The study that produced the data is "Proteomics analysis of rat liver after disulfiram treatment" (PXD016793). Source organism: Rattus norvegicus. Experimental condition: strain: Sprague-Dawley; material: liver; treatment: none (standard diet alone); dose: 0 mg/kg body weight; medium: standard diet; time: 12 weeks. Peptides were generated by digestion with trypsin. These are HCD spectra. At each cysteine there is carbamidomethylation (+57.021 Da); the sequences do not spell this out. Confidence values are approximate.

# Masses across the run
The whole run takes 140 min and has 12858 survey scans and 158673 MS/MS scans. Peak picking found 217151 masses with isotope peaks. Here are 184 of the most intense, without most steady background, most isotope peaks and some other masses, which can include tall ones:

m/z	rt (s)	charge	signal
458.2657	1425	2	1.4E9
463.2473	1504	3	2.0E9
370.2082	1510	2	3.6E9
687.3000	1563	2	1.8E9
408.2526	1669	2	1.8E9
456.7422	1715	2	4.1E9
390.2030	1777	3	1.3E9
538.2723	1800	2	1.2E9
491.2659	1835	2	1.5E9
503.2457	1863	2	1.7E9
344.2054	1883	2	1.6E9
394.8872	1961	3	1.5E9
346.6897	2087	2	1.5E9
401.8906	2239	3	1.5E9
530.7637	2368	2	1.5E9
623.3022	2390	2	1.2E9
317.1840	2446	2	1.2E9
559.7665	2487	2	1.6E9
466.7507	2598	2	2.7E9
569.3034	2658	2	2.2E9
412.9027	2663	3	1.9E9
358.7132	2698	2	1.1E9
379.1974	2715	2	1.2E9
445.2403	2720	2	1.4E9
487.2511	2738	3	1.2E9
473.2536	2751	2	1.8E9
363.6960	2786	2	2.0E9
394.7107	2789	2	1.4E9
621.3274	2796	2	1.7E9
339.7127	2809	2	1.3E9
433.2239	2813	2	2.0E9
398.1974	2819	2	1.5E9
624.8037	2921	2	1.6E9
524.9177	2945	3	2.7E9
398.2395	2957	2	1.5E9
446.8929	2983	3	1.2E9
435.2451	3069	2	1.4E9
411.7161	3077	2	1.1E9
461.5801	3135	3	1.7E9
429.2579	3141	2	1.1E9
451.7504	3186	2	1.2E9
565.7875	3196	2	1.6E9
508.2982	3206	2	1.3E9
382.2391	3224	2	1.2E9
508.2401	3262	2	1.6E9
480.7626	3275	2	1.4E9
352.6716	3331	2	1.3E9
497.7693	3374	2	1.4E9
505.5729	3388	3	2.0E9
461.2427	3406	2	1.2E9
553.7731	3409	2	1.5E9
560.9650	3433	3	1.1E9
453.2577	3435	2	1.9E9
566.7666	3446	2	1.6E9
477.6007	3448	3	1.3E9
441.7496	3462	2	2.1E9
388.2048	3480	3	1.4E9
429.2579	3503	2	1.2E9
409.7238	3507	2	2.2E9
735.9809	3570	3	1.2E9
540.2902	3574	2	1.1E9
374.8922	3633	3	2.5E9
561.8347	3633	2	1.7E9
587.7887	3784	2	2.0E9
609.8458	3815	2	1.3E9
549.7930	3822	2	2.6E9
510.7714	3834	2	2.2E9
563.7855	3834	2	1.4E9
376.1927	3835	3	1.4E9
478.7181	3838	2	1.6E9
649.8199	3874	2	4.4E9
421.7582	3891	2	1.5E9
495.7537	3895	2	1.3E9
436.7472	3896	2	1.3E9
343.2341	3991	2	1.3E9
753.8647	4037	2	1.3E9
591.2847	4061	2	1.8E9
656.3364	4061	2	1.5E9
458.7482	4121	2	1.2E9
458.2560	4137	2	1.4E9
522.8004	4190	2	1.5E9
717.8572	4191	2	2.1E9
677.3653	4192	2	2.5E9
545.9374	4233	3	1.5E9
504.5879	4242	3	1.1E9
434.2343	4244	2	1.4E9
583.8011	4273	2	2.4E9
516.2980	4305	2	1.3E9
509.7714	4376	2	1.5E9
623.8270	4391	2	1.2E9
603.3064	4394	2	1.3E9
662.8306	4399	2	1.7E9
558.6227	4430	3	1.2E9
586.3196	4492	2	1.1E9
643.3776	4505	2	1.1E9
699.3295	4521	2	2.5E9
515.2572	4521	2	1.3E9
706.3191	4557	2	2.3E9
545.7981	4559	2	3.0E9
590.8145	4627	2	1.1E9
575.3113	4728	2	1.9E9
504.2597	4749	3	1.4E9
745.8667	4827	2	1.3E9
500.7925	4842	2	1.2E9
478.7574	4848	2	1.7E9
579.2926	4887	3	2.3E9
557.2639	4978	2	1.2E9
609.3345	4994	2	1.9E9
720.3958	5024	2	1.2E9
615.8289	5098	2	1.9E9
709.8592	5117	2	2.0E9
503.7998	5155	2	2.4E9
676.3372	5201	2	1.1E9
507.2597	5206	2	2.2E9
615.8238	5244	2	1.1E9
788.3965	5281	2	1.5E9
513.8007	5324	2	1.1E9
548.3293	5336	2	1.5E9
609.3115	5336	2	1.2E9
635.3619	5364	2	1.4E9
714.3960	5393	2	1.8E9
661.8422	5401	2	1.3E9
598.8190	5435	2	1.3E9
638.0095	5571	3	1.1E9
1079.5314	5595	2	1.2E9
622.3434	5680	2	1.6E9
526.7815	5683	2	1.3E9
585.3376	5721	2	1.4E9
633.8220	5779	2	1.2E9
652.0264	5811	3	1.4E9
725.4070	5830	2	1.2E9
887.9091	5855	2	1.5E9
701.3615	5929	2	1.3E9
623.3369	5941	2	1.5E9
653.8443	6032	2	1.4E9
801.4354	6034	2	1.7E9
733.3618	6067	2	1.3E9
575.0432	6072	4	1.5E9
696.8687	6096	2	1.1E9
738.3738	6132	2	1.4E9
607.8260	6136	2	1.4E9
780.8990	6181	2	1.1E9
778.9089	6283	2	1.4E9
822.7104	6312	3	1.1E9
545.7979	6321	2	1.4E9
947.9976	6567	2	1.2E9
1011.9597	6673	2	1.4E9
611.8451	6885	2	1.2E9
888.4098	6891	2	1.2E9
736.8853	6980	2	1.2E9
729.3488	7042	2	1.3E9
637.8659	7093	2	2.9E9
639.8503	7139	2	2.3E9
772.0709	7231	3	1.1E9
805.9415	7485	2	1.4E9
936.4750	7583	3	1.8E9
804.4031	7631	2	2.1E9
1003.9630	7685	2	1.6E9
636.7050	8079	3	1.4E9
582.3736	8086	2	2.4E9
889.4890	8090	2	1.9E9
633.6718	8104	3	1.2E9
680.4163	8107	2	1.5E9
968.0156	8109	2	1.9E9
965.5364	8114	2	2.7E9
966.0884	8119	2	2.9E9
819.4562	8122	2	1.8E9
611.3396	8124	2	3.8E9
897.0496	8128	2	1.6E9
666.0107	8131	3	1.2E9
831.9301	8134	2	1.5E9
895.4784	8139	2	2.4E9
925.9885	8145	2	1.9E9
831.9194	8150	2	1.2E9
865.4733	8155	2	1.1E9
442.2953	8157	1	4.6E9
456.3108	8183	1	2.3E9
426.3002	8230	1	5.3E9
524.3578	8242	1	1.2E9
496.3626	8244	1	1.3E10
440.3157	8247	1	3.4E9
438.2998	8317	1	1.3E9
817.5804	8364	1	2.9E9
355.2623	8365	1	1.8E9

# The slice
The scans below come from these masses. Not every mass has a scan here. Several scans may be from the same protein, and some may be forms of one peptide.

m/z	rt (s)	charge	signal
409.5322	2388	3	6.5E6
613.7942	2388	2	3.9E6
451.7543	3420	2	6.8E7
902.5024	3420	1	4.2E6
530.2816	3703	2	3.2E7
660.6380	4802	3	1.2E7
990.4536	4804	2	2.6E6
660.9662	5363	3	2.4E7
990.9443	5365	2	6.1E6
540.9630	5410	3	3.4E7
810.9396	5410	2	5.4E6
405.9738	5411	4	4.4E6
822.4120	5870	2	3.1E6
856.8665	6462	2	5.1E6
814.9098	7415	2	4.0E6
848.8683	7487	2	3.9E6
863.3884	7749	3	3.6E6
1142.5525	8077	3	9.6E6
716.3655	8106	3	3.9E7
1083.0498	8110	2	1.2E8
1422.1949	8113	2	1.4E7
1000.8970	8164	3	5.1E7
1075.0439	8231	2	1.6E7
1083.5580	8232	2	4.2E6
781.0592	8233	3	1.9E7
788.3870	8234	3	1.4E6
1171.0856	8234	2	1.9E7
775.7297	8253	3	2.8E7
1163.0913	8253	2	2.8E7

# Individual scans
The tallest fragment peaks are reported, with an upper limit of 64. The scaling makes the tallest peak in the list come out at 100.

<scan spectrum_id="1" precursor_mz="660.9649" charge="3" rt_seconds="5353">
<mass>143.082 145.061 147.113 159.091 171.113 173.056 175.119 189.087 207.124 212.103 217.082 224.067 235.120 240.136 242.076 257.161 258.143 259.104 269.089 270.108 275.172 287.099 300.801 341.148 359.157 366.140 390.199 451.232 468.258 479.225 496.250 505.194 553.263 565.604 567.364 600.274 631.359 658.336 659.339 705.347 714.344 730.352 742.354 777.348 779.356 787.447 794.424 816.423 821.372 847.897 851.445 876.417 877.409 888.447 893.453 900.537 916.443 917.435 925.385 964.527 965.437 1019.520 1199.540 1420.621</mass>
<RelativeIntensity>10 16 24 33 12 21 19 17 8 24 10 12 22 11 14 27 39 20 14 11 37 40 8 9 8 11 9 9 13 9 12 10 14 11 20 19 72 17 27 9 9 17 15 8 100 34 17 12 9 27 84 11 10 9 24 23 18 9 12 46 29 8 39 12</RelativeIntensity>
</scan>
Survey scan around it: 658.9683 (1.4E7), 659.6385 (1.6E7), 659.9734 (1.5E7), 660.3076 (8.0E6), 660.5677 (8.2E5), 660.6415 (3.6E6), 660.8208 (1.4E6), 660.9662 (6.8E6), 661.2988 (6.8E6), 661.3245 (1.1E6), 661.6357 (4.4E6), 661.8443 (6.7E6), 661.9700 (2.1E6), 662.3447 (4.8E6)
Peptide call: N[Deamidated]GNPNGGGLPHWPEYDQK
Estimated probability: 0.95
Protein: Carboxylesterase 1D (Ces1d, P16303)
Identified fragments:
m/z 147.113: y1
m/z 275.172: y2
m/z 390.199: y3
m/z 553.263: y4
m/z 779.356: y6
m/z 965.437: y7
m/z 1199.540: y9
m/z 600.274: y9++
m/z 742.354: y13++
m/z 847.897: y15++
m/z 565.604: y15+++
m/z 173.056: b2
m/z 287.099: b3
m/z 257.161: y2-H2O
m/z 258.143: y2-NH3
m/z 269.089: b3-H2O
m/z 366.140: b4-H2O
m/z 145.061: a2
m/z 259.104: a3
m/z 496.250: int(PNGGGL)
m/z 505.194: int(PEYD)
m/z 159.091: immonium W

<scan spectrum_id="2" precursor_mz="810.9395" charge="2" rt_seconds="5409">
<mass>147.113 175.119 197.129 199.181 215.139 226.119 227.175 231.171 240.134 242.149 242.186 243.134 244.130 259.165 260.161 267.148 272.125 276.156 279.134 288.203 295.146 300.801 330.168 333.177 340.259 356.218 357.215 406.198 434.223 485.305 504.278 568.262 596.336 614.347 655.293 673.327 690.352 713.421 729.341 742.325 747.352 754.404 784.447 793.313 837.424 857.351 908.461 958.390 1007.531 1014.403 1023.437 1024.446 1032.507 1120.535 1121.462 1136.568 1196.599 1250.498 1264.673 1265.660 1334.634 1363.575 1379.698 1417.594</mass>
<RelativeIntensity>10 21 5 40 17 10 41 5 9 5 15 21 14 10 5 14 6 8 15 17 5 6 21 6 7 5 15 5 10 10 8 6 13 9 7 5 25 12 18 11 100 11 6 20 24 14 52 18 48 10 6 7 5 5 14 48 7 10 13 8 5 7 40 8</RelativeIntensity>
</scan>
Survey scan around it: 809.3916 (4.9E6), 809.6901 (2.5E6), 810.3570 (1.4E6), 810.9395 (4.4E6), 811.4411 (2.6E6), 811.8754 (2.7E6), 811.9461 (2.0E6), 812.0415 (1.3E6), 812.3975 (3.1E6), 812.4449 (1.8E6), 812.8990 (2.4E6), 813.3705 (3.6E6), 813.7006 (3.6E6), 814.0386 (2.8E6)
Peptide call: LKDKEVAFWSELR
Estimated probability: 0.99
Protein: Carboxylesterase 1D (Ces1d, P16303)
Identified fragments:
m/z 175.119: y1
m/z 288.203: y2
m/z 504.278: y4
m/z 690.352: y5
m/z 837.424: y6
m/z 908.461: y7
m/z 1007.531: y8
m/z 1136.568: y9
m/z 1264.673: y10
m/z 1379.698: y11
m/z 754.404: y12++
m/z 242.186: b2
m/z 357.215: b3
m/z 485.305: b4
m/z 614.347: b5
m/z 713.421: b6
m/z 784.447: b7
m/z 673.327: y5-NH3
m/z 596.336: b5-H2O
m/z 215.139: int(EL-CO)
m/z 243.134: int(EL)
m/z 244.130: int(KD)
m/z 330.168: int(SEL)

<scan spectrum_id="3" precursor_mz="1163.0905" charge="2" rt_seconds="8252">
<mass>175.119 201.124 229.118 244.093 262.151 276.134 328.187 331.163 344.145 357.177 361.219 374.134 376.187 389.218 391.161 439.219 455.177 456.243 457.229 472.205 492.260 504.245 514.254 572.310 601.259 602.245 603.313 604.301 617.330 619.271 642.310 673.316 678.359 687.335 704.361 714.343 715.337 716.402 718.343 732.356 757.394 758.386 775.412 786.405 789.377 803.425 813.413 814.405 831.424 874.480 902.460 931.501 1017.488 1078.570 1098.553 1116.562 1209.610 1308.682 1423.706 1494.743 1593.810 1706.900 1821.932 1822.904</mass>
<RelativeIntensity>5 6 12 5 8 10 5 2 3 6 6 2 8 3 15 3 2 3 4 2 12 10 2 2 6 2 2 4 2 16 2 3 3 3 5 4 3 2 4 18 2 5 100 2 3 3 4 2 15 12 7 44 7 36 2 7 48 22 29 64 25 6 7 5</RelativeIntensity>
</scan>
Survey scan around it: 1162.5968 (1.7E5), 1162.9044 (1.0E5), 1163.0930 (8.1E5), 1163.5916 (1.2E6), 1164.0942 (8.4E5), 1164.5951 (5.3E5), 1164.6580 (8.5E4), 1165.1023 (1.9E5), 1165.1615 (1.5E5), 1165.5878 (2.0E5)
Peptide call: DLFQDLVADVMFGVPSVMVSR
Estimated probability: 0.99
Protein: Carboxylesterase 1D (Ces1d, P16303)
Identified fragments:
m/z 175.119: y1
m/z 262.151: y2
m/z 361.219: y3
m/z 492.260: y4
m/z 678.359: y6
m/z 775.412: y7
m/z 874.480: y8
m/z 931.501: y9
m/z 1078.570: y10
m/z 1209.610: y11
m/z 1308.682: y12
m/z 1423.706: y13
m/z 1494.743: y14
m/z 1593.810: y15
m/z 1706.900: y16
m/z 1821.932: y17
m/z 229.118: b2
m/z 376.187: b3
m/z 504.245: b4
m/z 619.271: b5
m/z 732.356: b6
m/z 831.424: b7
m/z 902.460: b8
m/z 1017.488: b9
m/z 1116.562: b10
m/z 758.386: y7-NH3
m/z 601.259: b5-H2O
m/z 602.245: b5-NH3
m/z 714.343: b6-H2O
m/z 813.413: b7-H2O
m/z 814.405: b7-NH3
m/z 1098.553: b10-H2O
m/z 201.124: a2
m/z 704.361: a6
m/z 803.425: a7
m/z 244.093: int(QD)
m/z 276.134: int(FQ)
m/z 328.187: int(DLV)
m/z 357.177: int(QDL)
m/z 389.218: int(LFQ)
m/z 391.161: int(FQD)
m/z 456.243: int(QDLV)

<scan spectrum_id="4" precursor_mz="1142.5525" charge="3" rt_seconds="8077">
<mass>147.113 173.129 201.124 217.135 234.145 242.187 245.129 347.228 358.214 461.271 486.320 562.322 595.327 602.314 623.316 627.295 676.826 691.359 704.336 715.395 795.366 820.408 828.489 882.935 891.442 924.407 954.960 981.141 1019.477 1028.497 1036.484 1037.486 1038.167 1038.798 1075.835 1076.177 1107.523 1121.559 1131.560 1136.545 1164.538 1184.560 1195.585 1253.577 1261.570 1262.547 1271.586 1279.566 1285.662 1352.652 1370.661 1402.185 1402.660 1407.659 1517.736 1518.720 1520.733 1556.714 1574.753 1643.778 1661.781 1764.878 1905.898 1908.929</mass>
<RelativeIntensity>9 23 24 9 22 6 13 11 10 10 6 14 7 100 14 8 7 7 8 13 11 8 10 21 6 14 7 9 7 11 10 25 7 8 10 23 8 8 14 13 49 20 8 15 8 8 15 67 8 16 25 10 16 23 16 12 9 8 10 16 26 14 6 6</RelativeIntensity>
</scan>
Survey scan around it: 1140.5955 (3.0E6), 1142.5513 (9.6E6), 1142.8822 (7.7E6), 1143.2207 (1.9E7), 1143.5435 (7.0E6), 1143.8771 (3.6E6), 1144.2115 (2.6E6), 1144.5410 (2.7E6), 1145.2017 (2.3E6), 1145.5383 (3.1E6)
Peptide call: TVIGDHGDELFSVFGSPFLKDGASEEETNLSK
Estimated probability: 0.50
Next best: TVIGDHGDEIFSVFGSPFLKDGASEEETNLSK 0.50
The sequence fits with Ile and with Leu.
Protein: Carboxylesterase 1D (Ces1d, P16303)
Identified fragments (first sequence):
m/z 147.113: y1
m/z 234.145: y2
m/z 347.228: y3
m/z 461.271: y4
m/z 562.322: y5
m/z 691.359: y6
m/z 820.408: y7
m/z 1036.484: y9
m/z 1107.523: y10
m/z 1164.538: y11
m/z 1279.566: y12
m/z 1407.659: y13
m/z 704.336: y13++
m/z 1520.733: y14
m/z 1764.878: y16
m/z 882.935: y16++
m/z 1908.929: y18
m/z 954.960: y18++
m/z 1028.497: y19++
m/z 1121.559: y21++
m/z 1402.185: y26++
m/z 1556.714: y29++
m/z 201.124: b2
m/z 623.316: b6
m/z 795.366: b8
m/z 924.407: b9
m/z 1037.486: b10
m/z 1184.560: b11
m/z 1271.586: b12
m/z 1370.661: b13
m/z 1517.736: b14
m/z 1574.753: b15
m/z 1661.781: b16
m/z 1905.898: b18
m/z 1131.560: b21++
m/z 1195.585: b23++
m/z 1261.570: y12-H2O
m/z 1262.547: y12-NH3
m/z 1019.477: b10-H2O
m/z 1253.577: b12-H2O
m/z 627.295: b12-H2O++
m/z 1352.652: b13-H2O
m/z 676.826: b13-H2O++
m/z 1643.778: b16-H2O
m/z 173.129: a2
m/z 1136.545: precursor-H2O+++
m/z 217.135: int(PF-CO)
m/z 242.187: int(LK)
m/z 245.129: int(PF)
m/z 358.214: int(PFL)

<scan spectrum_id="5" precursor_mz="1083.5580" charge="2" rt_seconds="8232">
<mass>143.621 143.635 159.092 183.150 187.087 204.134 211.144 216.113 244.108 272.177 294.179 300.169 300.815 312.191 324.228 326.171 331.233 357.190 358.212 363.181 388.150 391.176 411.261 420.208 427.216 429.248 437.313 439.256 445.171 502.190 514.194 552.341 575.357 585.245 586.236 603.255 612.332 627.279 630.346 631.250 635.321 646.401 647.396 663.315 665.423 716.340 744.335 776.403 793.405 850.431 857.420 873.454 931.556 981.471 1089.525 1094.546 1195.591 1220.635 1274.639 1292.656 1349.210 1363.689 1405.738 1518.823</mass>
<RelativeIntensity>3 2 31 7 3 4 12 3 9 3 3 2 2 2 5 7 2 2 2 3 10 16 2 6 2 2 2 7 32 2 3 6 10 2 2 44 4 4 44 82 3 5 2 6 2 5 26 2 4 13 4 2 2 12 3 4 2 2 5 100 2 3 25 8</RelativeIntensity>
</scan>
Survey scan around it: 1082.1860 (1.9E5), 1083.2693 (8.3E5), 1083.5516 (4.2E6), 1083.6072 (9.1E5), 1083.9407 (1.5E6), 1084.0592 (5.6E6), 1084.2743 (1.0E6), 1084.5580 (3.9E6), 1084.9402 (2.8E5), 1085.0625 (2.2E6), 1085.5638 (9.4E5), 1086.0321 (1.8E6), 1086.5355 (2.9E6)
Peptide call: QEFGWIIPTLMGYPLSEGK
Estimated probability: 0.90
Protein: Carboxylesterase 1D (Ces1d, P16303)
Identified fragments:
m/z 204.134: y2
m/z 420.208: y4
m/z 630.346: y6
m/z 793.405: y7
m/z 850.431: y8
m/z 981.471: y9
m/z 1094.546: y10
m/z 1195.591: y11
m/z 1292.656: y12
m/z 1405.738: y13
m/z 1518.823: y14
m/z 612.332: y6-H2O
m/z 1274.639: y12-H2O
m/z 388.150: b3-NH3
m/z 445.171: b4-NH3
m/z 631.250: b5-NH3
m/z 744.335: b6-NH3
m/z 857.420: b7-NH3
m/z 183.150: int(IP-CO)
m/z 211.144: int(IP)
m/z 216.113: int(GW-CO)
m/z 244.108: int(GW)
m/z 272.177: int(WI-CO)
m/z 294.179: int(IPT-H2O)
m/z 300.169: int(WI)
m/z 312.191: int(IPT)
m/z 324.228: int(IIP)
m/z 357.190: int(GWI)
m/z 391.176: int(FGW)
m/z 427.216: int(PLSE)
m/z 663.315: int(PTLMGY)
m/z 159.092: immonium W

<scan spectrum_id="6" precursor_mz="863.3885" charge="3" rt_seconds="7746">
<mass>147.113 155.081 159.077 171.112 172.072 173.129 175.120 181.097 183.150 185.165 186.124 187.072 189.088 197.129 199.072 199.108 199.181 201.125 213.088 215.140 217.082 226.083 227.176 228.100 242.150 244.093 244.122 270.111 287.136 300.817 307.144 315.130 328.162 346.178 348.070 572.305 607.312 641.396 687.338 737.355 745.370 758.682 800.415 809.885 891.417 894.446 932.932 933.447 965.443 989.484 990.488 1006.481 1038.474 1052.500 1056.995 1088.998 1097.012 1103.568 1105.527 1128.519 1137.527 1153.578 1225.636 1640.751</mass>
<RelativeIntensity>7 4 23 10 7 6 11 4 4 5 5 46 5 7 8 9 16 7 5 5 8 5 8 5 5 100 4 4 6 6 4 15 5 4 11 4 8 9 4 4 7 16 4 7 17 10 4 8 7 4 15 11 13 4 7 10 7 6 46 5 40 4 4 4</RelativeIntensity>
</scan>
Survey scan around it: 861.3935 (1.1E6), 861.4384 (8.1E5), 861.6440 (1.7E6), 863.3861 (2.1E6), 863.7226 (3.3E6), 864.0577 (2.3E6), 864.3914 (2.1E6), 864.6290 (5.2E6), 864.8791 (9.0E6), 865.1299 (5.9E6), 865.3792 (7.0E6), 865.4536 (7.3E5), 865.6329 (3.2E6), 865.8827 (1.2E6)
Peptide call: DAGAPTFM[Oxidation]YEFEYRPSFVSAMR
Estimated probability: 0.99
Protein: Carboxylesterase 1D (Ces1d, P16303)
Identified fragments:
m/z 175.120: y1
m/z 894.446: y8
m/z 607.312: y10++
m/z 745.370: y12++
m/z 809.885: y13++
m/z 891.417: y14++
m/z 1038.474: y16++
m/z 1088.998: y17++
m/z 1137.527: y18++
m/z 187.072: b2
m/z 244.093: b3
m/z 315.130: b4
m/z 1056.995: y17-CH4SO++
m/z 1105.527: y18-CH4SO++
m/z 1128.519: y18-H2O++
m/z 226.083: b3-H2O
m/z 159.077: a2
m/z 287.136: a4
m/z 171.112: int(PT-CO)
m/z 181.097: int(PT-H2O)
m/z 199.108: int(PT)
m/z 346.178: int(PTF)

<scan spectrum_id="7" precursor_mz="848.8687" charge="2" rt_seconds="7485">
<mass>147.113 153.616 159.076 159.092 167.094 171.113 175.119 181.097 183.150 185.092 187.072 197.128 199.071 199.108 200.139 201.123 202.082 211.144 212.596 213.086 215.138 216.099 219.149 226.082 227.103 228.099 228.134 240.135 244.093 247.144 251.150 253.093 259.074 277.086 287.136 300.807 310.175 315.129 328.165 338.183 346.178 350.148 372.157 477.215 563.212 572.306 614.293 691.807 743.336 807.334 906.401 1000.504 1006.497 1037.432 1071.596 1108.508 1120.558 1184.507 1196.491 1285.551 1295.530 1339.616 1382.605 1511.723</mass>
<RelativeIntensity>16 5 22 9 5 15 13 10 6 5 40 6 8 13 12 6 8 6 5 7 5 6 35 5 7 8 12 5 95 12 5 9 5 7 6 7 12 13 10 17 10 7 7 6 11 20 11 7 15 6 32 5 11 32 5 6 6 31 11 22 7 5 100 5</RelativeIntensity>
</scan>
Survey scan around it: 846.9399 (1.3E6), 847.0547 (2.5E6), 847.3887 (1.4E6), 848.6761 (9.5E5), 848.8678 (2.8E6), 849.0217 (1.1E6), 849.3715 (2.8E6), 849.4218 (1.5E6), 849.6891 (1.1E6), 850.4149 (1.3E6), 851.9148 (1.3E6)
Against scan 6, the neutral mass is about 891.42 Da lighter. Recurring here: scan 6's b2, b3, b4 and y1. Shifted by that mass, divided by the ion's charge: scan 6's y18++ to 691.807 (y10++ here).
Peptide call: DAGAPTFMYEFEYR
Estimated probability: 0.99
Protein: Carboxylesterase 1D (Ces1d, P16303)
Identified fragments:
m/z 175.119: y1
m/z 338.183: y2
m/z 614.293: y4
m/z 743.336: y5
m/z 906.401: y6
m/z 1037.432: y7
m/z 1184.507: y8
m/z 1285.551: y9
m/z 1382.605: y10
m/z 691.807: y10++
m/z 187.072: b2
m/z 244.093: b3
m/z 315.129: b4
m/z 226.082: b3-H2O
m/z 159.076: a2
m/z 216.099: a3
m/z 287.136: a4
m/z 171.113: int(PT-CO)
m/z 181.097: int(PT-H2O)
m/z 199.108: int(PT)
m/z 328.165: int(PTF-H2O)
m/z 346.178: int(PTF)
m/z 477.215: int(PTFM)

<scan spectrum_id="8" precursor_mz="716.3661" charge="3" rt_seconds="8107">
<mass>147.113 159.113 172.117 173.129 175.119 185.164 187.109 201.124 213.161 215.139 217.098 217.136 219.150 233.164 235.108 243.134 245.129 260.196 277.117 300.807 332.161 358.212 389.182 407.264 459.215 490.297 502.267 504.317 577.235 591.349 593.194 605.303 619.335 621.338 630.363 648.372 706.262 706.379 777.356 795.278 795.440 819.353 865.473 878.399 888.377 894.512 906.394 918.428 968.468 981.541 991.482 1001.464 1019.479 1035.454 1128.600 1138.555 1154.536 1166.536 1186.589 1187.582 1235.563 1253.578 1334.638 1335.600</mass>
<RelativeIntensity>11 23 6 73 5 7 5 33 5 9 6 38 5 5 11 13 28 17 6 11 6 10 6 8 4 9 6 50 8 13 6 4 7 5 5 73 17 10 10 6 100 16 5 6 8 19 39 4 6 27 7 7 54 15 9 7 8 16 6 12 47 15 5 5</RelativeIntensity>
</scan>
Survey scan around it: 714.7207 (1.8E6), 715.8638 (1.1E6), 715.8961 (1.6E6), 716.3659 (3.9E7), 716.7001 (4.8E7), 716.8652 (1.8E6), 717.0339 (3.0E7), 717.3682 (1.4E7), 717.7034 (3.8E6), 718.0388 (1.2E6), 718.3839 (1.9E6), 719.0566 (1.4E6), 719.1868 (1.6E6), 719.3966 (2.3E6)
Peptide call: TVIGD[Dehydrated]HGDELFSVFGSPFLK
Estimated probability: 0.35
Next best: TVIGD[Dehydrated]HGDEIFSVFGSPFLK 0.35; TVIGDHGD[Dehydrated]ELFSVFGSPFLK 0.15; something unlisted 0.15
Protein: Carboxylesterase 1D (Ces1d, P16303)
Identified fragments (first sequence):
m/z 147.113: y1
m/z 260.196: y2
m/z 407.264: y3
m/z 504.317: y4
m/z 591.349: y5
m/z 648.372: y6
m/z 795.440: y7
m/z 894.512: y8
m/z 981.541: y9
m/z 1128.600: y10
m/z 201.124: b2
m/z 605.303: b6
m/z 777.356: b8
m/z 389.182: b8++
m/z 906.394: b9
m/z 1019.479: b10
m/z 1166.536: b11
m/z 1253.578: b12
m/z 630.363: y6-H2O
m/z 888.377: b9-H2O
m/z 1001.464: b10-H2O
m/z 1235.563: b12-H2O
m/z 1334.638: b13-H2O
m/z 173.129: a2
m/z 878.399: a9
m/z 991.482: a10
m/z 1138.555: a11
m/z 159.113: int(SV-CO)
m/z 185.164: int(VI-CO)
m/z 187.109: int(SV)
m/z 213.161: int(VI)
m/z 215.139: int(EL-CO)
m/z 217.098: int(FS-H2O)
m/z 235.108: int(FS)
m/z 243.134: int(EL)
m/z 245.129: int(PF)
m/z 332.161: int(SPF)
m/z 358.212: int(PFL)

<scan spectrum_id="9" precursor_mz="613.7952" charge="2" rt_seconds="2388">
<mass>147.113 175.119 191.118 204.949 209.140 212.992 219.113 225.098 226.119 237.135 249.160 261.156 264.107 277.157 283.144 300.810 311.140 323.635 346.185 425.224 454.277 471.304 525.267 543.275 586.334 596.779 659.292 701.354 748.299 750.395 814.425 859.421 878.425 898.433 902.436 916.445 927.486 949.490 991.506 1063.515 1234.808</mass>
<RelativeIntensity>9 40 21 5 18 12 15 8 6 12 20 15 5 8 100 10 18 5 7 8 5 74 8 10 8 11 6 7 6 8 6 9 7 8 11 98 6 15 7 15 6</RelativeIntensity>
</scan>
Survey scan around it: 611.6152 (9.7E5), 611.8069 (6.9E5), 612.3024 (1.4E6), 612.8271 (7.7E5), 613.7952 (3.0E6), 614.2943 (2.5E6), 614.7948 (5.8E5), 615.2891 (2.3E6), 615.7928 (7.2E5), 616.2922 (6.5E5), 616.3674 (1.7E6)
Peptide call: YFGGTDDPAKR
Estimated probability: 0.99
Protein: Carboxylesterase 1D (Ces1d, P16303)
Identified fragments:
m/z 175.119: y1
m/z 471.304: y4
m/z 586.334: y5
m/z 701.354: y6
m/z 859.421: y8
m/z 916.445: y9
m/z 1063.515: y10
m/z 311.140: b2
m/z 454.277: y4-NH3
m/z 898.433: y9-H2O
m/z 283.144: a2

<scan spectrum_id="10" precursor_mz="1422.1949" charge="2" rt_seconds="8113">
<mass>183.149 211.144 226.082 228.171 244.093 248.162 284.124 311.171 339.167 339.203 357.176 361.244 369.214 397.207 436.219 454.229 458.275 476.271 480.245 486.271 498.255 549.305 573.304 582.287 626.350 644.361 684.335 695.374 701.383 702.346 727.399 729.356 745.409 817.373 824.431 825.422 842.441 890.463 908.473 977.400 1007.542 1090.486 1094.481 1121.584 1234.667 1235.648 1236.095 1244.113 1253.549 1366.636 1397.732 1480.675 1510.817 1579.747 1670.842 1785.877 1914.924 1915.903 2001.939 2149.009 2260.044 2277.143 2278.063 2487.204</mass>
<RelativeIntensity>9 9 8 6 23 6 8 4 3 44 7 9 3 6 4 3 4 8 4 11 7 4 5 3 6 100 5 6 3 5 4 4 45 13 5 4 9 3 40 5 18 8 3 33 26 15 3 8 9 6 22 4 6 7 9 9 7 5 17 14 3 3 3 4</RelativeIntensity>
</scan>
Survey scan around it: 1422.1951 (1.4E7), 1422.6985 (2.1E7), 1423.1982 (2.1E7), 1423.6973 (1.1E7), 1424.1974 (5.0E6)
Peptide call: ENIPLQFSEDCLYLNVYTPADLTK
Estimated probability: 0.99
Protein: Carboxylesterase 1D (Ces1d, P16303)
Identified fragments:
m/z 248.162: y2
m/z 361.244: y3
m/z 476.271: y4
m/z 644.361: y6
m/z 745.409: y7
m/z 908.473: y8
m/z 1007.542: y9
m/z 1121.584: y10
m/z 1234.667: y11
m/z 1397.732: y12
m/z 1510.817: y13
m/z 1670.842: y14
m/z 1785.877: y15
m/z 1914.924: y16
m/z 2001.939: y17
m/z 2149.009: y18
m/z 2487.204: y21
m/z 1244.113: y21++
m/z 244.093: b2
m/z 357.176: b3
m/z 454.229: b4
m/z 695.374: b6
m/z 842.441: b7
m/z 626.350: y6-H2O
m/z 727.399: y7-H2O
m/z 890.463: y8-H2O
m/z 2260.044: y19-NH3
m/z 226.082: b2-H2O
m/z 339.167: b3-H2O
m/z 436.219: b4-H2O
m/z 549.305: b5-H2O
m/z 824.431: b7-H2O
m/z 825.422: b7-NH3
m/z 183.149: int(IP-CO)
m/z 211.144: int(IP)
m/z 284.124: int(PAD)
m/z 339.203: int(PLQ)
m/z 397.207: int(PADL)
m/z 486.271: int(PLQF)
m/z 498.255: int(PADLT)
m/z 573.304: int(PLQFS)
m/z 702.346: int(PLQFSE)

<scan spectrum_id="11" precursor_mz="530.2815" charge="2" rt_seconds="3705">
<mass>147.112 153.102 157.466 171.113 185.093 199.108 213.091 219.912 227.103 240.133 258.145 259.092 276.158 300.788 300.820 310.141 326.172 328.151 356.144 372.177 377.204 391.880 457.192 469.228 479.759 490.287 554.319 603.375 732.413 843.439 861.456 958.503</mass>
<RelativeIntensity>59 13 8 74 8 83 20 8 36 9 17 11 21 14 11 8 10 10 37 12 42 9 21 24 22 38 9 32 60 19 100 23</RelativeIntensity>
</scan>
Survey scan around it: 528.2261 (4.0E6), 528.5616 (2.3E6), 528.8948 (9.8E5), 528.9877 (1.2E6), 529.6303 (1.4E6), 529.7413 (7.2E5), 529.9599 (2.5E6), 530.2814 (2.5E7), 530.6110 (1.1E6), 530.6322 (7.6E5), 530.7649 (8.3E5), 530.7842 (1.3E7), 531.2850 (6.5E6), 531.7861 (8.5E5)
Peptide call: TPEEILTEK
Estimated probability: 0.99
Protein: a variant or close relative of Carboxylesterase 1D (Ces1d, P16303)
Identified fragments:
m/z 147.112: y1
m/z 276.158: y2
m/z 377.204: y3
m/z 490.287: y4
m/z 603.375: y5
m/z 732.413: y6
m/z 861.456: y7
m/z 958.503: y8
m/z 479.759: y8++
m/z 199.108: b2
m/z 328.151: b3
m/z 457.192: b4
m/z 258.145: y2-H2O
m/z 843.439: y7-H2O
m/z 310.141: b3-H2O
m/z 171.113: a2
m/z 227.103: int(PE)
m/z 259.092: int(EE)
m/z 356.144: int(PEE)
m/z 372.177: int(EEI)
m/z 469.228: int(PEEI)

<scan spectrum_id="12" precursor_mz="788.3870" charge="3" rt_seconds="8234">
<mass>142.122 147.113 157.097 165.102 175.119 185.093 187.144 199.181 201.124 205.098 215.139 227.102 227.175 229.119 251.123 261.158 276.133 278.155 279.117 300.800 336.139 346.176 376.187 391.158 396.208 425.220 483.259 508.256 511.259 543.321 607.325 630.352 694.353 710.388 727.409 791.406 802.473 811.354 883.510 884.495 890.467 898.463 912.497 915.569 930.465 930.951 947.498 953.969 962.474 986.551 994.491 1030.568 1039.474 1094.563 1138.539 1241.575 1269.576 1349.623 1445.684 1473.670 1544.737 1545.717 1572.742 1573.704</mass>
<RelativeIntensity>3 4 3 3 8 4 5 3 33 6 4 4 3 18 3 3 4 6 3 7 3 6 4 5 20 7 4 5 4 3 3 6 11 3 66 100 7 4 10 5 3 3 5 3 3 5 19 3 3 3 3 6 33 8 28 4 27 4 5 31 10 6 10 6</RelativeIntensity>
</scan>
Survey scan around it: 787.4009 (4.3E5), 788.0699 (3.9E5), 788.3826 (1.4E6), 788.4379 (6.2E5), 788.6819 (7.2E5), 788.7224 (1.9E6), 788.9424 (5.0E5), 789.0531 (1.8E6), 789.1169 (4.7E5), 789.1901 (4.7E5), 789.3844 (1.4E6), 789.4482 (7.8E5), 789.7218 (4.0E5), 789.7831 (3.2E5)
Relative to scan 3, the neutral mass is about 37.97 Da heavier. Shared peaks include scan 3's b2, b3 and y1.
Peptide call: DLFQDLVADVMFGVPSVM[Oxidation]VSR + a sodium ion in place of a proton (+21.982 Da) (site open)
Estimated probability: 0.90
Protein: Carboxylesterase 1D (Ces1d, P16303)
Identified fragments:
m/z 175.119: y1
m/z 508.256: y4
m/z 607.325: y5
m/z 694.353: y6
m/z 791.406: y7
m/z 396.208: y7++
m/z 890.467: y8
m/z 947.498: y9
m/z 1094.563: y10
m/z 930.465: y17++
m/z 994.491: y18++
m/z 229.119: b2
m/z 376.187: b3
m/z 1039.474: b9
m/z 1138.539: b10
m/z 1269.576: b11
m/z 1473.670: b13
m/z 1572.742: b14
m/z 727.409: y7-CH4SO
m/z 1030.568: y10-CH4SO
m/z 201.124: a2
m/z 1445.684: a13
m/z 1544.737: a14
m/z 157.097: int(GV)
m/z 185.093: int(PS)
m/z 205.098: int(FG)
m/z 251.123: int(MF-CO)
m/z 261.158: int(LF)
m/z 276.133: int(FQ)
m/z 279.117: int(MF)
m/z 336.139: int(MFG)
m/z 391.158: int(FQD)

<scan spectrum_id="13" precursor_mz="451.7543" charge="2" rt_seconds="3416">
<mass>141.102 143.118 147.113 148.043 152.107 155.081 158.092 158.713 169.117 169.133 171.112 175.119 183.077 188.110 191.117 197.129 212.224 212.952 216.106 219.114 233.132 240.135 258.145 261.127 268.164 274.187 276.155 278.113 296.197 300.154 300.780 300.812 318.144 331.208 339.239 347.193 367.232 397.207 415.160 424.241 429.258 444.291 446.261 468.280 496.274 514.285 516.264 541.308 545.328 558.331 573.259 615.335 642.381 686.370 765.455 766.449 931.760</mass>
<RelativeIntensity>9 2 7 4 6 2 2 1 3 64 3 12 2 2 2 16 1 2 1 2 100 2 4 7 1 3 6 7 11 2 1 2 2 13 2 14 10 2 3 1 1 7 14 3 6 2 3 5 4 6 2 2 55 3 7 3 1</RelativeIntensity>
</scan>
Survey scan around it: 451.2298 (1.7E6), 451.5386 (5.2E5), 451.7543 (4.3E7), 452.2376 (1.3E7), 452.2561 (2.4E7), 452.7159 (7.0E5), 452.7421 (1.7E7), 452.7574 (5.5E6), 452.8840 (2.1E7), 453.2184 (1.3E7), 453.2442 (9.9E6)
Peptide call: M[Oxidation]IPVVAEK
Estimated probability: 0.99
Protein: Carboxylesterase 1D (Ces1d, P16303)
Identified fragments:
m/z 147.113: y1
m/z 276.155: y2
m/z 347.193: y3
m/z 446.261: y4
m/z 545.328: y5
m/z 642.381: y6
m/z 261.127: b2
m/z 258.145: y2-H2O
m/z 197.129: b2-CH4SO
m/z 233.132: a2
m/z 143.118: int(VA-CO)
m/z 171.112: int(VA)
m/z 296.197: int(PVV)
m/z 300.154: int(VAE)
m/z 367.232: int(PVVA)
m/z 496.274: int(PVVAE)

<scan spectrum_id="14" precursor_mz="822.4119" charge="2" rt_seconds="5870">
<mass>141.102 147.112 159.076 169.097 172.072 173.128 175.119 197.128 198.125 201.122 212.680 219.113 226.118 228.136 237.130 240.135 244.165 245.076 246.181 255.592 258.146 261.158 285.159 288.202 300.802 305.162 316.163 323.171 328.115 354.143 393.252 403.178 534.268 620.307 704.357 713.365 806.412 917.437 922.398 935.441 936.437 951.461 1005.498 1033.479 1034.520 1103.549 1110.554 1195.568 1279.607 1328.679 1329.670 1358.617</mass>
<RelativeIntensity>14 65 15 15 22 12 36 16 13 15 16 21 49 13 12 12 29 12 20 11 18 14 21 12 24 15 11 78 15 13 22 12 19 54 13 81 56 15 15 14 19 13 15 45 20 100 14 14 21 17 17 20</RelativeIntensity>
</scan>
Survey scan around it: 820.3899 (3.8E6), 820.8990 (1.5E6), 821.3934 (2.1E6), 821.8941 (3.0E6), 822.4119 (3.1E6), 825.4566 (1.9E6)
Peptide call: FAPPQPAEPW[Oxidation]NFVK
Estimated probability: 0.60
Next best: FAPPQPAEP[Oxidation]WNFVK 0.10; something unlisted 0.30
The fragments leave the site open.
Protein: Carboxylesterase 1D (Ces1d, P16303), if the peptide is right
Identified fragments (first sequence):
m/z 147.112: y1
m/z 246.181: y2
m/z 393.252: y3
m/z 806.412: y6
m/z 1103.549: y9
m/z 1328.679: y11
m/z 713.365: y12++
m/z 219.113: b2
m/z 316.163: b3
m/z 704.357: y12-H2O++
m/z 917.437: b9-H2O
m/z 323.171: int(PPQ)
m/z 620.307: int(PPQPAE)

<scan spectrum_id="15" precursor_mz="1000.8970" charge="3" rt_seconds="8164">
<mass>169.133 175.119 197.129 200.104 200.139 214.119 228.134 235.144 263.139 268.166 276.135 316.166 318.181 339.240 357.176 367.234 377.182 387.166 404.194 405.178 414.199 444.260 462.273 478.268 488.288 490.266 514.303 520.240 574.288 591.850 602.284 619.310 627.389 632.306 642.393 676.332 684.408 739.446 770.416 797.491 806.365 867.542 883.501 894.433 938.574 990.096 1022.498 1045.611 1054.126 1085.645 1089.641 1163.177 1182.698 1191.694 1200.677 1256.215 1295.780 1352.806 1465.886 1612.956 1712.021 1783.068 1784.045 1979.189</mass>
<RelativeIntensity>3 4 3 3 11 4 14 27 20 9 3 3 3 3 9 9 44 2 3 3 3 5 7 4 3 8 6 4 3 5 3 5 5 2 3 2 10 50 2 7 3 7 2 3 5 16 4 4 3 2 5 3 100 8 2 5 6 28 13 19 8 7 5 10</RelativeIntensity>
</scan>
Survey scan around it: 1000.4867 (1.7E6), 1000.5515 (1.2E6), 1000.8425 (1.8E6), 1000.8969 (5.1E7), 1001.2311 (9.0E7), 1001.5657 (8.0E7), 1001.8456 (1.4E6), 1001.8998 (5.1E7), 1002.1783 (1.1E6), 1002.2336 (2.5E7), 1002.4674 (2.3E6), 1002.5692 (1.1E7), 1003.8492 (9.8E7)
Peptide call: YVNLEGFAQPVAVFLGIPFAKPPLGSLR
Estimated probability: 0.99
Protein: Carboxylesterase 1D (Ces1d, P16303)
Identified fragments:
m/z 175.119: y1
m/z 642.393: y6
m/z 739.446: y7
m/z 867.542: y8
m/z 938.574: y9
m/z 1085.645: y10
m/z 1182.698: y11
m/z 591.850: y11++
m/z 1295.780: y12
m/z 1352.806: y13
m/z 1465.886: y14
m/z 1612.956: y15
m/z 1712.021: y16
m/z 1783.068: y17
m/z 1979.189: y19
m/z 990.096: y19++
m/z 1054.126: y20++
m/z 1089.641: y21++
m/z 1163.177: y22++
m/z 1191.694: y23++
m/z 1256.215: y24++
m/z 263.139: b2
m/z 377.182: b3
m/z 490.266: b4
m/z 619.310: b5
m/z 676.332: b6
m/z 894.433: b8
m/z 1022.498: b9
m/z 1045.611: y20-NH3++
m/z 602.284: b5-NH3
m/z 806.365: b7-NH3
m/z 235.144: a2
m/z 462.273: a4
m/z 169.133: int(PV-CO)
m/z 197.129: int(PV)
m/z 200.104: int(AQ)
m/z 200.139: int(AK)
m/z 214.119: int(VN)
m/z 228.134: int(NL)
m/z 268.166: int(PVA)
m/z 276.135: int(GFA)
m/z 316.166: int(PFA)
m/z 318.181: int(AVF)
m/z 357.176: int(NLE)
m/z 367.234: int(PVAV)
m/z 404.194: int(GFAQ)
m/z 405.178: int(EGFA)
m/z 414.199: int(NLEG)
m/z 444.260: int(PFAK)
m/z 514.303: int(PVAVF)
m/z 627.389: int(PVAVFL)

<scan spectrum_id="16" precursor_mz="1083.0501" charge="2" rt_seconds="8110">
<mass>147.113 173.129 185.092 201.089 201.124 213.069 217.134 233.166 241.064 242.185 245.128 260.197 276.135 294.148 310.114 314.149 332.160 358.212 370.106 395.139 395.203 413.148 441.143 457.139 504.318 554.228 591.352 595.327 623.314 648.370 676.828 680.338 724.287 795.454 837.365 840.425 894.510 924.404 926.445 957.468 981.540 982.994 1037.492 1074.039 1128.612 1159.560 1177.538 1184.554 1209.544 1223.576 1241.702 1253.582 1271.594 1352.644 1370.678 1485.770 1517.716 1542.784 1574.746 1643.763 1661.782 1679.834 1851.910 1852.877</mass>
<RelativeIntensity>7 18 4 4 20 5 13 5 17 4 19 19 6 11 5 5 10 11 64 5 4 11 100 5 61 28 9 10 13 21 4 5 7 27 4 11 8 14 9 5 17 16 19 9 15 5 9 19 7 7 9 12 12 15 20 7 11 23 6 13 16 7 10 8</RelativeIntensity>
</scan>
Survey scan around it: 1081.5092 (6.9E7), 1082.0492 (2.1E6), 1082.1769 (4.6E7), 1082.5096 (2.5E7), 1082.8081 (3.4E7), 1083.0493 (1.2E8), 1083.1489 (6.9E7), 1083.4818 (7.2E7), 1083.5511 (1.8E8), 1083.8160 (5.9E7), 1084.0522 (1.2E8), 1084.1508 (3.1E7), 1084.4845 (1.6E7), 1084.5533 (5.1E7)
Peptide call: TVIGDHGDELFSVFGSPFLK
Estimated probability: 0.50
Next best: TVIGDHGDEIFSVFGSPFLK 0.50
The sequence fits with Ile and with Leu.
Protein: Carboxylesterase 1D (Ces1d, P16303)
Identified fragments (first sequence):
m/z 147.113: y1
m/z 260.197: y2
m/z 504.318: y4
m/z 591.352: y5
m/z 648.370: y6
m/z 894.510: y8
m/z 981.540: y9
m/z 1128.612: y10
m/z 1241.702: y11
m/z 1485.770: y13
m/z 1542.784: y14
m/z 1679.834: y15
m/z 840.425: y15++
m/z 1851.910: y17
m/z 926.445: y17++
m/z 982.994: y18++
m/z 201.124: b2
m/z 623.314: b6
m/z 680.338: b7
m/z 924.404: b9
m/z 1037.492: b10
m/z 1184.554: b11
m/z 1271.594: b12
m/z 1370.678: b13
m/z 1517.716: b14
m/z 1574.746: b15
m/z 1661.782: b16
m/z 242.185: y2-H2O
m/z 1253.582: b12-H2O
m/z 1352.644: b13-H2O
m/z 676.828: b13-H2O++
m/z 1643.763: b16-H2O
m/z 173.129: a2
m/z 1074.039: precursor-H2O++
m/z 185.092: int(SP)
m/z 217.134: int(PF-CO)
m/z 245.128: int(PF)
m/z 310.114: int(GDH)
m/z 314.149: int(SPF-H2O)
m/z 332.160: int(SPF)
m/z 358.212: int(PFL)

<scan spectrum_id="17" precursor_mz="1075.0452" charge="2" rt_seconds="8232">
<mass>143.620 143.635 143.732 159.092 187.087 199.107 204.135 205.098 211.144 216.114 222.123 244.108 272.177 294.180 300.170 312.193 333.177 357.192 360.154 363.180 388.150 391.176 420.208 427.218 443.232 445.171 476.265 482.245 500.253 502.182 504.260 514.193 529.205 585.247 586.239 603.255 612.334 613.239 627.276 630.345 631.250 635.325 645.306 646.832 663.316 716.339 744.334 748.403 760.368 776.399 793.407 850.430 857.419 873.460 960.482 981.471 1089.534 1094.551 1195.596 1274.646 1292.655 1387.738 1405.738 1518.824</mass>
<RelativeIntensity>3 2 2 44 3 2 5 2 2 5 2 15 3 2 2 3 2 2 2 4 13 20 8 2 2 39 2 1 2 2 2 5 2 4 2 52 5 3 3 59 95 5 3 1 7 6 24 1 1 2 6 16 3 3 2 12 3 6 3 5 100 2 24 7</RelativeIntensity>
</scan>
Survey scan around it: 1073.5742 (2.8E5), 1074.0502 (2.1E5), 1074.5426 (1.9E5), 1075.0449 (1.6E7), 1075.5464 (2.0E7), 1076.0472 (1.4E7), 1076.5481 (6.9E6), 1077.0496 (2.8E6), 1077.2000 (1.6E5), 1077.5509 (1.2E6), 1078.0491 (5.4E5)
Relative to scan 5, the neutral mass is about 17.03 Da lighter. Shared peaks include that scan's y7, y8, y9, y10, y11, y12, y13 and y14.
Peptide call: [Gln->pyro-Glu]-QEFGWIIPTLMGYPLSEGK
Estimated probability: 0.90
Protein: Carboxylesterase 1D (Ces1d, P16303)
Identified fragments:
m/z 204.135: y2
m/z 333.177: y3
m/z 420.208: y4
m/z 630.345: y6
m/z 793.407: y7
m/z 850.430: y8
m/z 981.471: y9
m/z 1094.551: y10
m/z 1195.596: y11
m/z 1292.655: y12
m/z 646.832: y12++
m/z 1405.738: y13
m/z 1518.824: y14
m/z 388.150: b3
m/z 445.171: b4
m/z 631.250: b5
m/z 744.334: b6
m/z 857.419: b7
m/z 612.334: y6-H2O
m/z 1274.646: y12-H2O
m/z 1387.738: y13-H2O
m/z 613.239: b5-H2O
m/z 360.154: a3
m/z 603.255: a5
m/z 716.339: a6
m/z 199.107: int(PT)
m/z 205.098: int(FG)
m/z 211.144: int(IP)
m/z 216.114: int(GW-CO)
m/z 244.108: int(GW)
m/z 272.177: int(WI-CO)
m/z 294.180: int(IPT-H2O)
m/z 300.170: int(WI)
m/z 312.193: int(IPT)
m/z 357.192: int(GWI)
m/z 391.176: int(FGW)
m/z 427.218: int(PLSE)
m/z 443.232: int(PTLM)
m/z 500.253: int(PTLMG)
m/z 504.260: int(FGWI)
m/z 663.316: int(PTLMGY)
m/z 159.092: immonium W

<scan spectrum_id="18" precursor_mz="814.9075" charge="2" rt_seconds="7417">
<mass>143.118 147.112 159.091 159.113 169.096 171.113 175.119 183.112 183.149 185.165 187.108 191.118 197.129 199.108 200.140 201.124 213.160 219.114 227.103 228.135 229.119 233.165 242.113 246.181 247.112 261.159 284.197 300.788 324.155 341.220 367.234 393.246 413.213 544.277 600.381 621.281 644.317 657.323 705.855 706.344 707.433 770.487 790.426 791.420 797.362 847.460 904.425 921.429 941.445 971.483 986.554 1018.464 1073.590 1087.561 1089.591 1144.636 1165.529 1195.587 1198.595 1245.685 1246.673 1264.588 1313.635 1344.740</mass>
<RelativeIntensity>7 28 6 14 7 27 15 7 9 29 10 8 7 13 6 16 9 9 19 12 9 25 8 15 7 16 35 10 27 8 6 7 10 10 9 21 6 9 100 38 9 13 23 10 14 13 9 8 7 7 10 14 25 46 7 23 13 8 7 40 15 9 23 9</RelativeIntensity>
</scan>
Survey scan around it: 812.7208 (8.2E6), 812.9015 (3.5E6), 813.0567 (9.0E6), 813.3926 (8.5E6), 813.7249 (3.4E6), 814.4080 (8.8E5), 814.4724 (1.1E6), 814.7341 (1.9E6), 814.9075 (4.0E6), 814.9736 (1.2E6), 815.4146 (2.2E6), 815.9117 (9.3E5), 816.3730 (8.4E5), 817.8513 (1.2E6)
Peptide call: FAPPQ[Deamidated]PAEPWNFVK
Estimated probability: 0.98
Protein: Carboxylesterase 1D (Ces1d, P16303)
Identified fragments:
m/z 147.112: y1
m/z 246.181: y2
m/z 393.246: y3
m/z 790.426: y6
m/z 1087.561: y9
m/z 544.277: y9++
m/z 1313.635: y11
m/z 657.323: y11++
m/z 705.855: y12++
m/z 219.114: b2
m/z 413.213: b4
m/z 1198.595: y10-H2O
m/z 191.118: a2
m/z 324.155: int(PPQ[Deamidated])
m/z 644.317: int(PWNFV)
m/z 159.091: immonium W

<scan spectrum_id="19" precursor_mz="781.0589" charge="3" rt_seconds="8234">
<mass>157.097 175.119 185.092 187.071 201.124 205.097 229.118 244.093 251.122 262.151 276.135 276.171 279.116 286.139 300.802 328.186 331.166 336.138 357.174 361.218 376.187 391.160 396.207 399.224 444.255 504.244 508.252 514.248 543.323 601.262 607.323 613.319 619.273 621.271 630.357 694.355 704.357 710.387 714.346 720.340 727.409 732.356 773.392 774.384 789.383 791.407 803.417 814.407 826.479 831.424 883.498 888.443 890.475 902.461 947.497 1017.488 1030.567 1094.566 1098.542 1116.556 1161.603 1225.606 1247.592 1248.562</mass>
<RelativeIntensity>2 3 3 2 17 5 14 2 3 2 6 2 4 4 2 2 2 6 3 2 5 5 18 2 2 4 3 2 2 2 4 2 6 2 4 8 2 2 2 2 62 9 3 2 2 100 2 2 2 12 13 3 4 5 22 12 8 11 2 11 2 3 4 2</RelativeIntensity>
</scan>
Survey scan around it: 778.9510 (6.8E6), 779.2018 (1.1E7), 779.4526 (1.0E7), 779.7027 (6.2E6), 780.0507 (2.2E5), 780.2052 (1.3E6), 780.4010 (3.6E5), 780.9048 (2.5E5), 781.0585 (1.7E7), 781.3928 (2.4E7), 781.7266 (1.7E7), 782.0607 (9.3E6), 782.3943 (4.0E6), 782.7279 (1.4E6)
Relative to scan 3, this peptide measures about 15.99 Da heavier. Recurring here: scan 3's b6, b7, b8, b9, b10, y1, y2 and y3. Moved by the same mass: that scan's y4 to 508.252, y6 to 694.355, y7 to 791.407, y8 to 890.475, y9 to 947.497.
Peptide call: DLFQDLVADVMFGVPSVM[Oxidation]VSR
Estimated probability: 0.99
Protein: Carboxylesterase 1D (Ces1d, P16303)
Identified fragments:
m/z 175.119: y1
m/z 262.151: y2
m/z 361.218: y3
m/z 508.252: y4
m/z 607.323: y5
m/z 694.355: y6
m/z 791.407: y7
m/z 396.207: y7++
m/z 890.475: y8
m/z 947.497: y9
m/z 1094.566: y10
m/z 1225.606: y11
m/z 229.118: b2
m/z 376.187: b3
m/z 504.244: b4
m/z 619.273: b5
m/z 732.356: b6
m/z 831.424: b7
m/z 902.461: b8
m/z 1017.488: b9
m/z 1116.556: b10
m/z 1247.592: b11
m/z 444.255: y4-CH4SO
m/z 543.323: y5-CH4SO
m/z 630.357: y6-CH4SO
m/z 727.409: y7-CH4SO
m/z 773.392: y7-H2O
m/z 774.384: y7-NH3
m/z 826.479: y8-CH4SO
m/z 883.498: y9-CH4SO
m/z 1030.567: y10-CH4SO
m/z 1161.603: y11-CH4SO
m/z 601.262: b5-H2O
m/z 714.346: b6-H2O
m/z 1098.542: b10-H2O
m/z 201.124: a2
m/z 704.357: a6
m/z 157.097: int(GV)
m/z 185.092: int(PS)
m/z 187.071: int(AD)
m/z 205.097: int(FG)
m/z 244.093: int(QD)
m/z 251.122: int(MF-CO)
m/z 276.135: int(FQ)
m/z 279.116: int(MF)
m/z 286.139: int(VAD)
m/z 328.186: int(DLV)
m/z 336.138: int(MFG)
m/z 357.174: int(QDL)
m/z 391.160: int(FQD)
m/z 399.224: int(DLVA)

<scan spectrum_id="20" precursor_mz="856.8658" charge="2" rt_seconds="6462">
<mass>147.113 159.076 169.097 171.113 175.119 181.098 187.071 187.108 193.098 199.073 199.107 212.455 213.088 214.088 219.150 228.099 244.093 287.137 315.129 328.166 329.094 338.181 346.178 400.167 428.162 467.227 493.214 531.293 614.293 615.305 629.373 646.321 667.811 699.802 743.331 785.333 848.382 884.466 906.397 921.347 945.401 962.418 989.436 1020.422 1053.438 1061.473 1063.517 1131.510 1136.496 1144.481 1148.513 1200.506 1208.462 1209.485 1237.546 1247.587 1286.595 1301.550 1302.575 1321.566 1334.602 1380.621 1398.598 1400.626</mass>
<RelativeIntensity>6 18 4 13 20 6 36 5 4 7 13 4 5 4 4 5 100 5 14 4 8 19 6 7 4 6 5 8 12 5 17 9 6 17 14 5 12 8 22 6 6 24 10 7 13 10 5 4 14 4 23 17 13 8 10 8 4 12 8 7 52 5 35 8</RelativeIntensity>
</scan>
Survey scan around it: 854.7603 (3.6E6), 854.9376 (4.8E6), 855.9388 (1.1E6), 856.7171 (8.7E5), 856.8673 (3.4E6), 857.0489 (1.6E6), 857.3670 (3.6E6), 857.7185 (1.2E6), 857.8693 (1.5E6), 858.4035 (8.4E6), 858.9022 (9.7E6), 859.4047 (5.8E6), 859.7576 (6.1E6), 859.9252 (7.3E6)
Against scan 7, the neutral mass is about 15.99 Da heavier. The peaks in common include that scan's b2, b3, b4, y1, y2, y4, y5 and y6. Moved by the same mass, divided by the ion's charge: that scan's y7 to 1053.438, y8 to 1200.506, y9 to 1301.550, y10 to 1398.598, y10++ to 699.802.
Peptide call: DAGAPTFM[Oxidation]YEFEYR
Estimated probability: 0.99
Protein: Carboxylesterase 1D (Ces1d, P16303)
Identified fragments:
m/z 175.119: y1
m/z 338.181: y2
m/z 467.227: y3
m/z 614.293: y4
m/z 743.331: y5
m/z 906.397: y6
m/z 1053.438: y7
m/z 1200.506: y8
m/z 1301.550: y9
m/z 1398.598: y10
m/z 699.802: y10++
m/z 187.071: b2
m/z 244.093: b3
m/z 315.129: b4
m/z 989.436: y7-CH4SO
m/z 1237.546: y9-CH4SO
m/z 1334.602: y10-CH4SO
m/z 159.076: a2
m/z 287.137: a4
m/z 169.097: int(AP)
m/z 171.113: int(PT-CO)
m/z 181.098: int(PT-H2O)
m/z 199.107: int(PT)
m/z 328.166: int(PTF-H2O)
m/z 346.178: int(PTF)
m/z 493.214: int(PTFM[Oxidation])

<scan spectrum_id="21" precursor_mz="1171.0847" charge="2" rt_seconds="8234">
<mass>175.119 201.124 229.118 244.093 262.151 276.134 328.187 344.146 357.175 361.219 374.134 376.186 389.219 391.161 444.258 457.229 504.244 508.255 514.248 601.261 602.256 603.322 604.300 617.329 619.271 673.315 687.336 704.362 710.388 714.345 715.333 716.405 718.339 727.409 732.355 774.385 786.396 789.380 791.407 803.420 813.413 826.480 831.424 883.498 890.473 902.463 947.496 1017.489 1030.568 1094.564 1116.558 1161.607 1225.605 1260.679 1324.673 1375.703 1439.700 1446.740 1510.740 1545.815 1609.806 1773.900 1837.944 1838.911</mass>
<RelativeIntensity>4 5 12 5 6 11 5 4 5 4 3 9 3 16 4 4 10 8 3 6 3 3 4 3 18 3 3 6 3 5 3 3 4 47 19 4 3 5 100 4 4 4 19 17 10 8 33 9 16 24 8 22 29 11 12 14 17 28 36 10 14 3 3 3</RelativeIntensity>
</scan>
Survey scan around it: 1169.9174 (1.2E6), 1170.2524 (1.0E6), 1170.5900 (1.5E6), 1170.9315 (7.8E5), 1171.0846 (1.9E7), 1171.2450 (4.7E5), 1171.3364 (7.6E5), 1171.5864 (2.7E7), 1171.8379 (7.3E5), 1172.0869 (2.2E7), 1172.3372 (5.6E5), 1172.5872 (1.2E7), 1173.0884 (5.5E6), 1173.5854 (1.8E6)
Same neutral mass as scan 19, at another charge and at about the same time. The peaks in common include scan 19's y2, y3, y4, y7, y8, y9, y10 and y11.
Peptide call: DLFQDLVADVMFGVPSVM[Oxidation]VSR
Estimated probability: 0.99
Protein: Carboxylesterase 1D (Ces1d, P16303)
Identified fragments:
m/z 175.119: y1
m/z 262.151: y2
m/z 361.219: y3
m/z 508.255: y4
m/z 791.407: y7
m/z 890.473: y8
m/z 947.496: y9
m/z 1094.564: y10
m/z 1225.605: y11
m/z 1324.673: y12
m/z 1439.700: y13
m/z 1510.740: y14
m/z 1609.806: y15
m/z 229.118: b2
m/z 376.186: b3
m/z 504.244: b4
m/z 619.271: b5
m/z 732.355: b6
m/z 831.424: b7
m/z 902.463: b8
m/z 1017.489: b9
m/z 1116.558: b10
m/z 444.258: y4-CH4SO
m/z 727.409: y7-CH4SO
m/z 774.385: y7-NH3
m/z 826.480: y8-CH4SO
m/z 883.498: y9-CH4SO
m/z 1030.568: y10-CH4SO
m/z 1161.607: y11-CH4SO
m/z 604.300: y11-H2O++
m/z 1260.679: y12-CH4SO
m/z 1375.703: y13-CH4SO
m/z 1446.740: y14-CH4SO
m/z 1545.815: y15-CH4SO
m/z 601.261: b5-H2O
m/z 714.345: b6-H2O
m/z 715.333: b6-NH3
m/z 813.413: b7-H2O
m/z 201.124: a2
m/z 704.362: a6
m/z 244.093: int(QD)
m/z 276.134: int(FQ)
m/z 328.187: int(DLV)
m/z 357.175: int(QDL)
m/z 389.219: int(LFQ)
m/z 391.161: int(FQD)

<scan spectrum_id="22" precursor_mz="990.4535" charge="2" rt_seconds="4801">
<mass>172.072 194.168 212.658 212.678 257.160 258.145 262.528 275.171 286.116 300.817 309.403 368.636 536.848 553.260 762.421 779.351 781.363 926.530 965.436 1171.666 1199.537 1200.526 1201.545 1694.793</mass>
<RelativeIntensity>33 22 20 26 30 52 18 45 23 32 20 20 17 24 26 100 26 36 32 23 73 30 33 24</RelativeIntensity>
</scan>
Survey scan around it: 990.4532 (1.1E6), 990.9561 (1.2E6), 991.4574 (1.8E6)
Relative to scan 1, the neutral mass is about 0.98 Da lighter. Recurring here: that scan's y2, y4, y6, y7 and y9. Shifted by that mass: scan 1's b2 to 172.072, b3 to 286.116.
Peptide call: NGNPNGGGLPHWPEYDQK
Estimated probability: 0.90
Protein: Carboxylesterase 1D (Ces1d, P16303)
Identified fragments:
m/z 275.171: y2
m/z 553.260: y4
m/z 779.351: y6
m/z 965.436: y7
m/z 1199.537: y9
m/z 1694.793: y15
m/z 172.072: b2
m/z 286.116: b3
m/z 781.363: b9
m/z 1201.545: b12
m/z 257.160: y2-H2O
m/z 258.145: y2-NH3

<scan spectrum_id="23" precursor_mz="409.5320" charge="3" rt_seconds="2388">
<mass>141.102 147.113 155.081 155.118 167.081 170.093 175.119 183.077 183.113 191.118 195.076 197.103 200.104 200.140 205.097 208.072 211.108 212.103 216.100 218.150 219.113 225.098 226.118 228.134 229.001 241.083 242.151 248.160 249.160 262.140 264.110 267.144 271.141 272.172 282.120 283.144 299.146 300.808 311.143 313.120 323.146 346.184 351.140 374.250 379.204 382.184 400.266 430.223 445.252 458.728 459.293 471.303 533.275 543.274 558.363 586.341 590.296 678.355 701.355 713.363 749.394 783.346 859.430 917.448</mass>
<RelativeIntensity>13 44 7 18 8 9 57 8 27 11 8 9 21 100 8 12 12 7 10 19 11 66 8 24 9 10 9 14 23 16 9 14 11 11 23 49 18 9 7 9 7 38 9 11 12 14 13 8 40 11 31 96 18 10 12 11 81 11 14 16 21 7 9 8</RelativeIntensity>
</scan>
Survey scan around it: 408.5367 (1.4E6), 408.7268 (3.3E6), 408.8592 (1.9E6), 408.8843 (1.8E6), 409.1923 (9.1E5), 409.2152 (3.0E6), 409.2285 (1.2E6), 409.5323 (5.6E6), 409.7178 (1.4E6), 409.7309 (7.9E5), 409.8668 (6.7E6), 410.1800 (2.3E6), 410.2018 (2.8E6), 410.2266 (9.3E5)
The same neutral mass as scan 9, in a different charge state and at about the same time. The peaks in common include that scan's b2, y1, y4, y5, y6 and y8.
Peptide call: YFGGTDDPAKR
Estimated probability: 0.99
Protein: Carboxylesterase 1D (Ces1d, P16303)
Identified fragments:
m/z 175.119: y1
m/z 374.250: y3
m/z 471.303: y4
m/z 586.341: y5
m/z 701.355: y6
m/z 859.430: y8
m/z 430.223: y8++
m/z 458.728: y9++
m/z 311.143: b2
m/z 283.144: a2
m/z 216.100: int(GGT)

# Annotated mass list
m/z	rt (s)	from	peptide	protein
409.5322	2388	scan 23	YFGGTDDPAKR	Ces1d
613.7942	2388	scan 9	YFGGTDDPAKR	Ces1d
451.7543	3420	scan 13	M[Oxidation]IPVVAEK	Ces1d
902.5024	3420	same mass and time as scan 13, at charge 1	M[Oxidation]IPVVAEK	Ces1d
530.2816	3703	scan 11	TPEEILTEK	a variant or close relative of Ces1d
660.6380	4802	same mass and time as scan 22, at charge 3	NGNPNGGGLPHWPEYDQK	Ces1d
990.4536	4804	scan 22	NGNPNGGGLPHWPEYDQK	Ces1d
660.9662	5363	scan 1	N[Deamidated]GNPNGGGLPHWPEYDQK	Ces1d
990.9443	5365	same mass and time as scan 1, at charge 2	N[Deamidated]GNPNGGGLPHWPEYDQK	Ces1d
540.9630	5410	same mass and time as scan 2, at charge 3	LKDKEVAFWSELR	Ces1d
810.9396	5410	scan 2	LKDKEVAFWSELR	Ces1d
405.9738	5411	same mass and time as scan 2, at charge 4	LKDKEVAFWSELR	Ces1d
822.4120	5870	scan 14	FAPPQPAEPW[Oxidation]NFVK (uncertain)	Ces1d, if the peptide is right
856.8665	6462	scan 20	DAGAPTFM[Oxidation]YEFEYR	Ces1d
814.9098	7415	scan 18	FAPPQ[Deamidated]PAEPWNFVK	Ces1d
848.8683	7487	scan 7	DAGAPTFMYEFEYR	Ces1d
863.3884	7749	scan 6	DAGAPTFM[Oxidation]YEFEYRPSFVSAMR	Ces1d
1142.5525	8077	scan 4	TVIGDHGDELFSVFGSPFLKDGASEEETNLSK (I or L uncertain)	Ces1d
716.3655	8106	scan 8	TVIGD[Dehydrated]HGDELFSVFGSPFLK (site uncertain)	Ces1d
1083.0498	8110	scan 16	TVIGDHGDELFSVFGSPFLK (I or L uncertain)	Ces1d
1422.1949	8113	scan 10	ENIPLQFSEDCLYLNVYTPADLTK	Ces1d
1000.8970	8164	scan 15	YVNLEGFAQPVAVFLGIPFAKPPLGSLR	Ces1d
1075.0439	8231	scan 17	[Gln->pyro-Glu]-QEFGWIIPTLMGYPLSEGK	Ces1d
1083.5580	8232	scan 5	QEFGWIIPTLMGYPLSEGK	Ces1d
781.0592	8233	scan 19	DLFQDLVADVMFGVPSVM[Oxidation]VSR	Ces1d
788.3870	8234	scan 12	DLFQDLVADVMFGVPSVM[Oxidation]VSR with a sodium ion in place of a proton (+21.982 Da); the site is not settled	Ces1d
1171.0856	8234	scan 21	DLFQDLVADVMFGVPSVM[Oxidation]VSR	Ces1d
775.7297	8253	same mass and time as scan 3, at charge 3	DLFQDLVADVMFGVPSVMVSR	Ces1d
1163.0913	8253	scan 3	DLFQDLVADVMFGVPSVMVSR	Ces1d

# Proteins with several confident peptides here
- Scans 1, 2, 3, 4, 5, 6, 7, 8, 9, 10, 11, 12, 13, 15, 16, 17, 18, 19, 20, 21, 22 and 23: 14 peptides of Carboxylesterase 1D (Ces1d, P16303) or of its close relatives. Scan 14 may belong here too.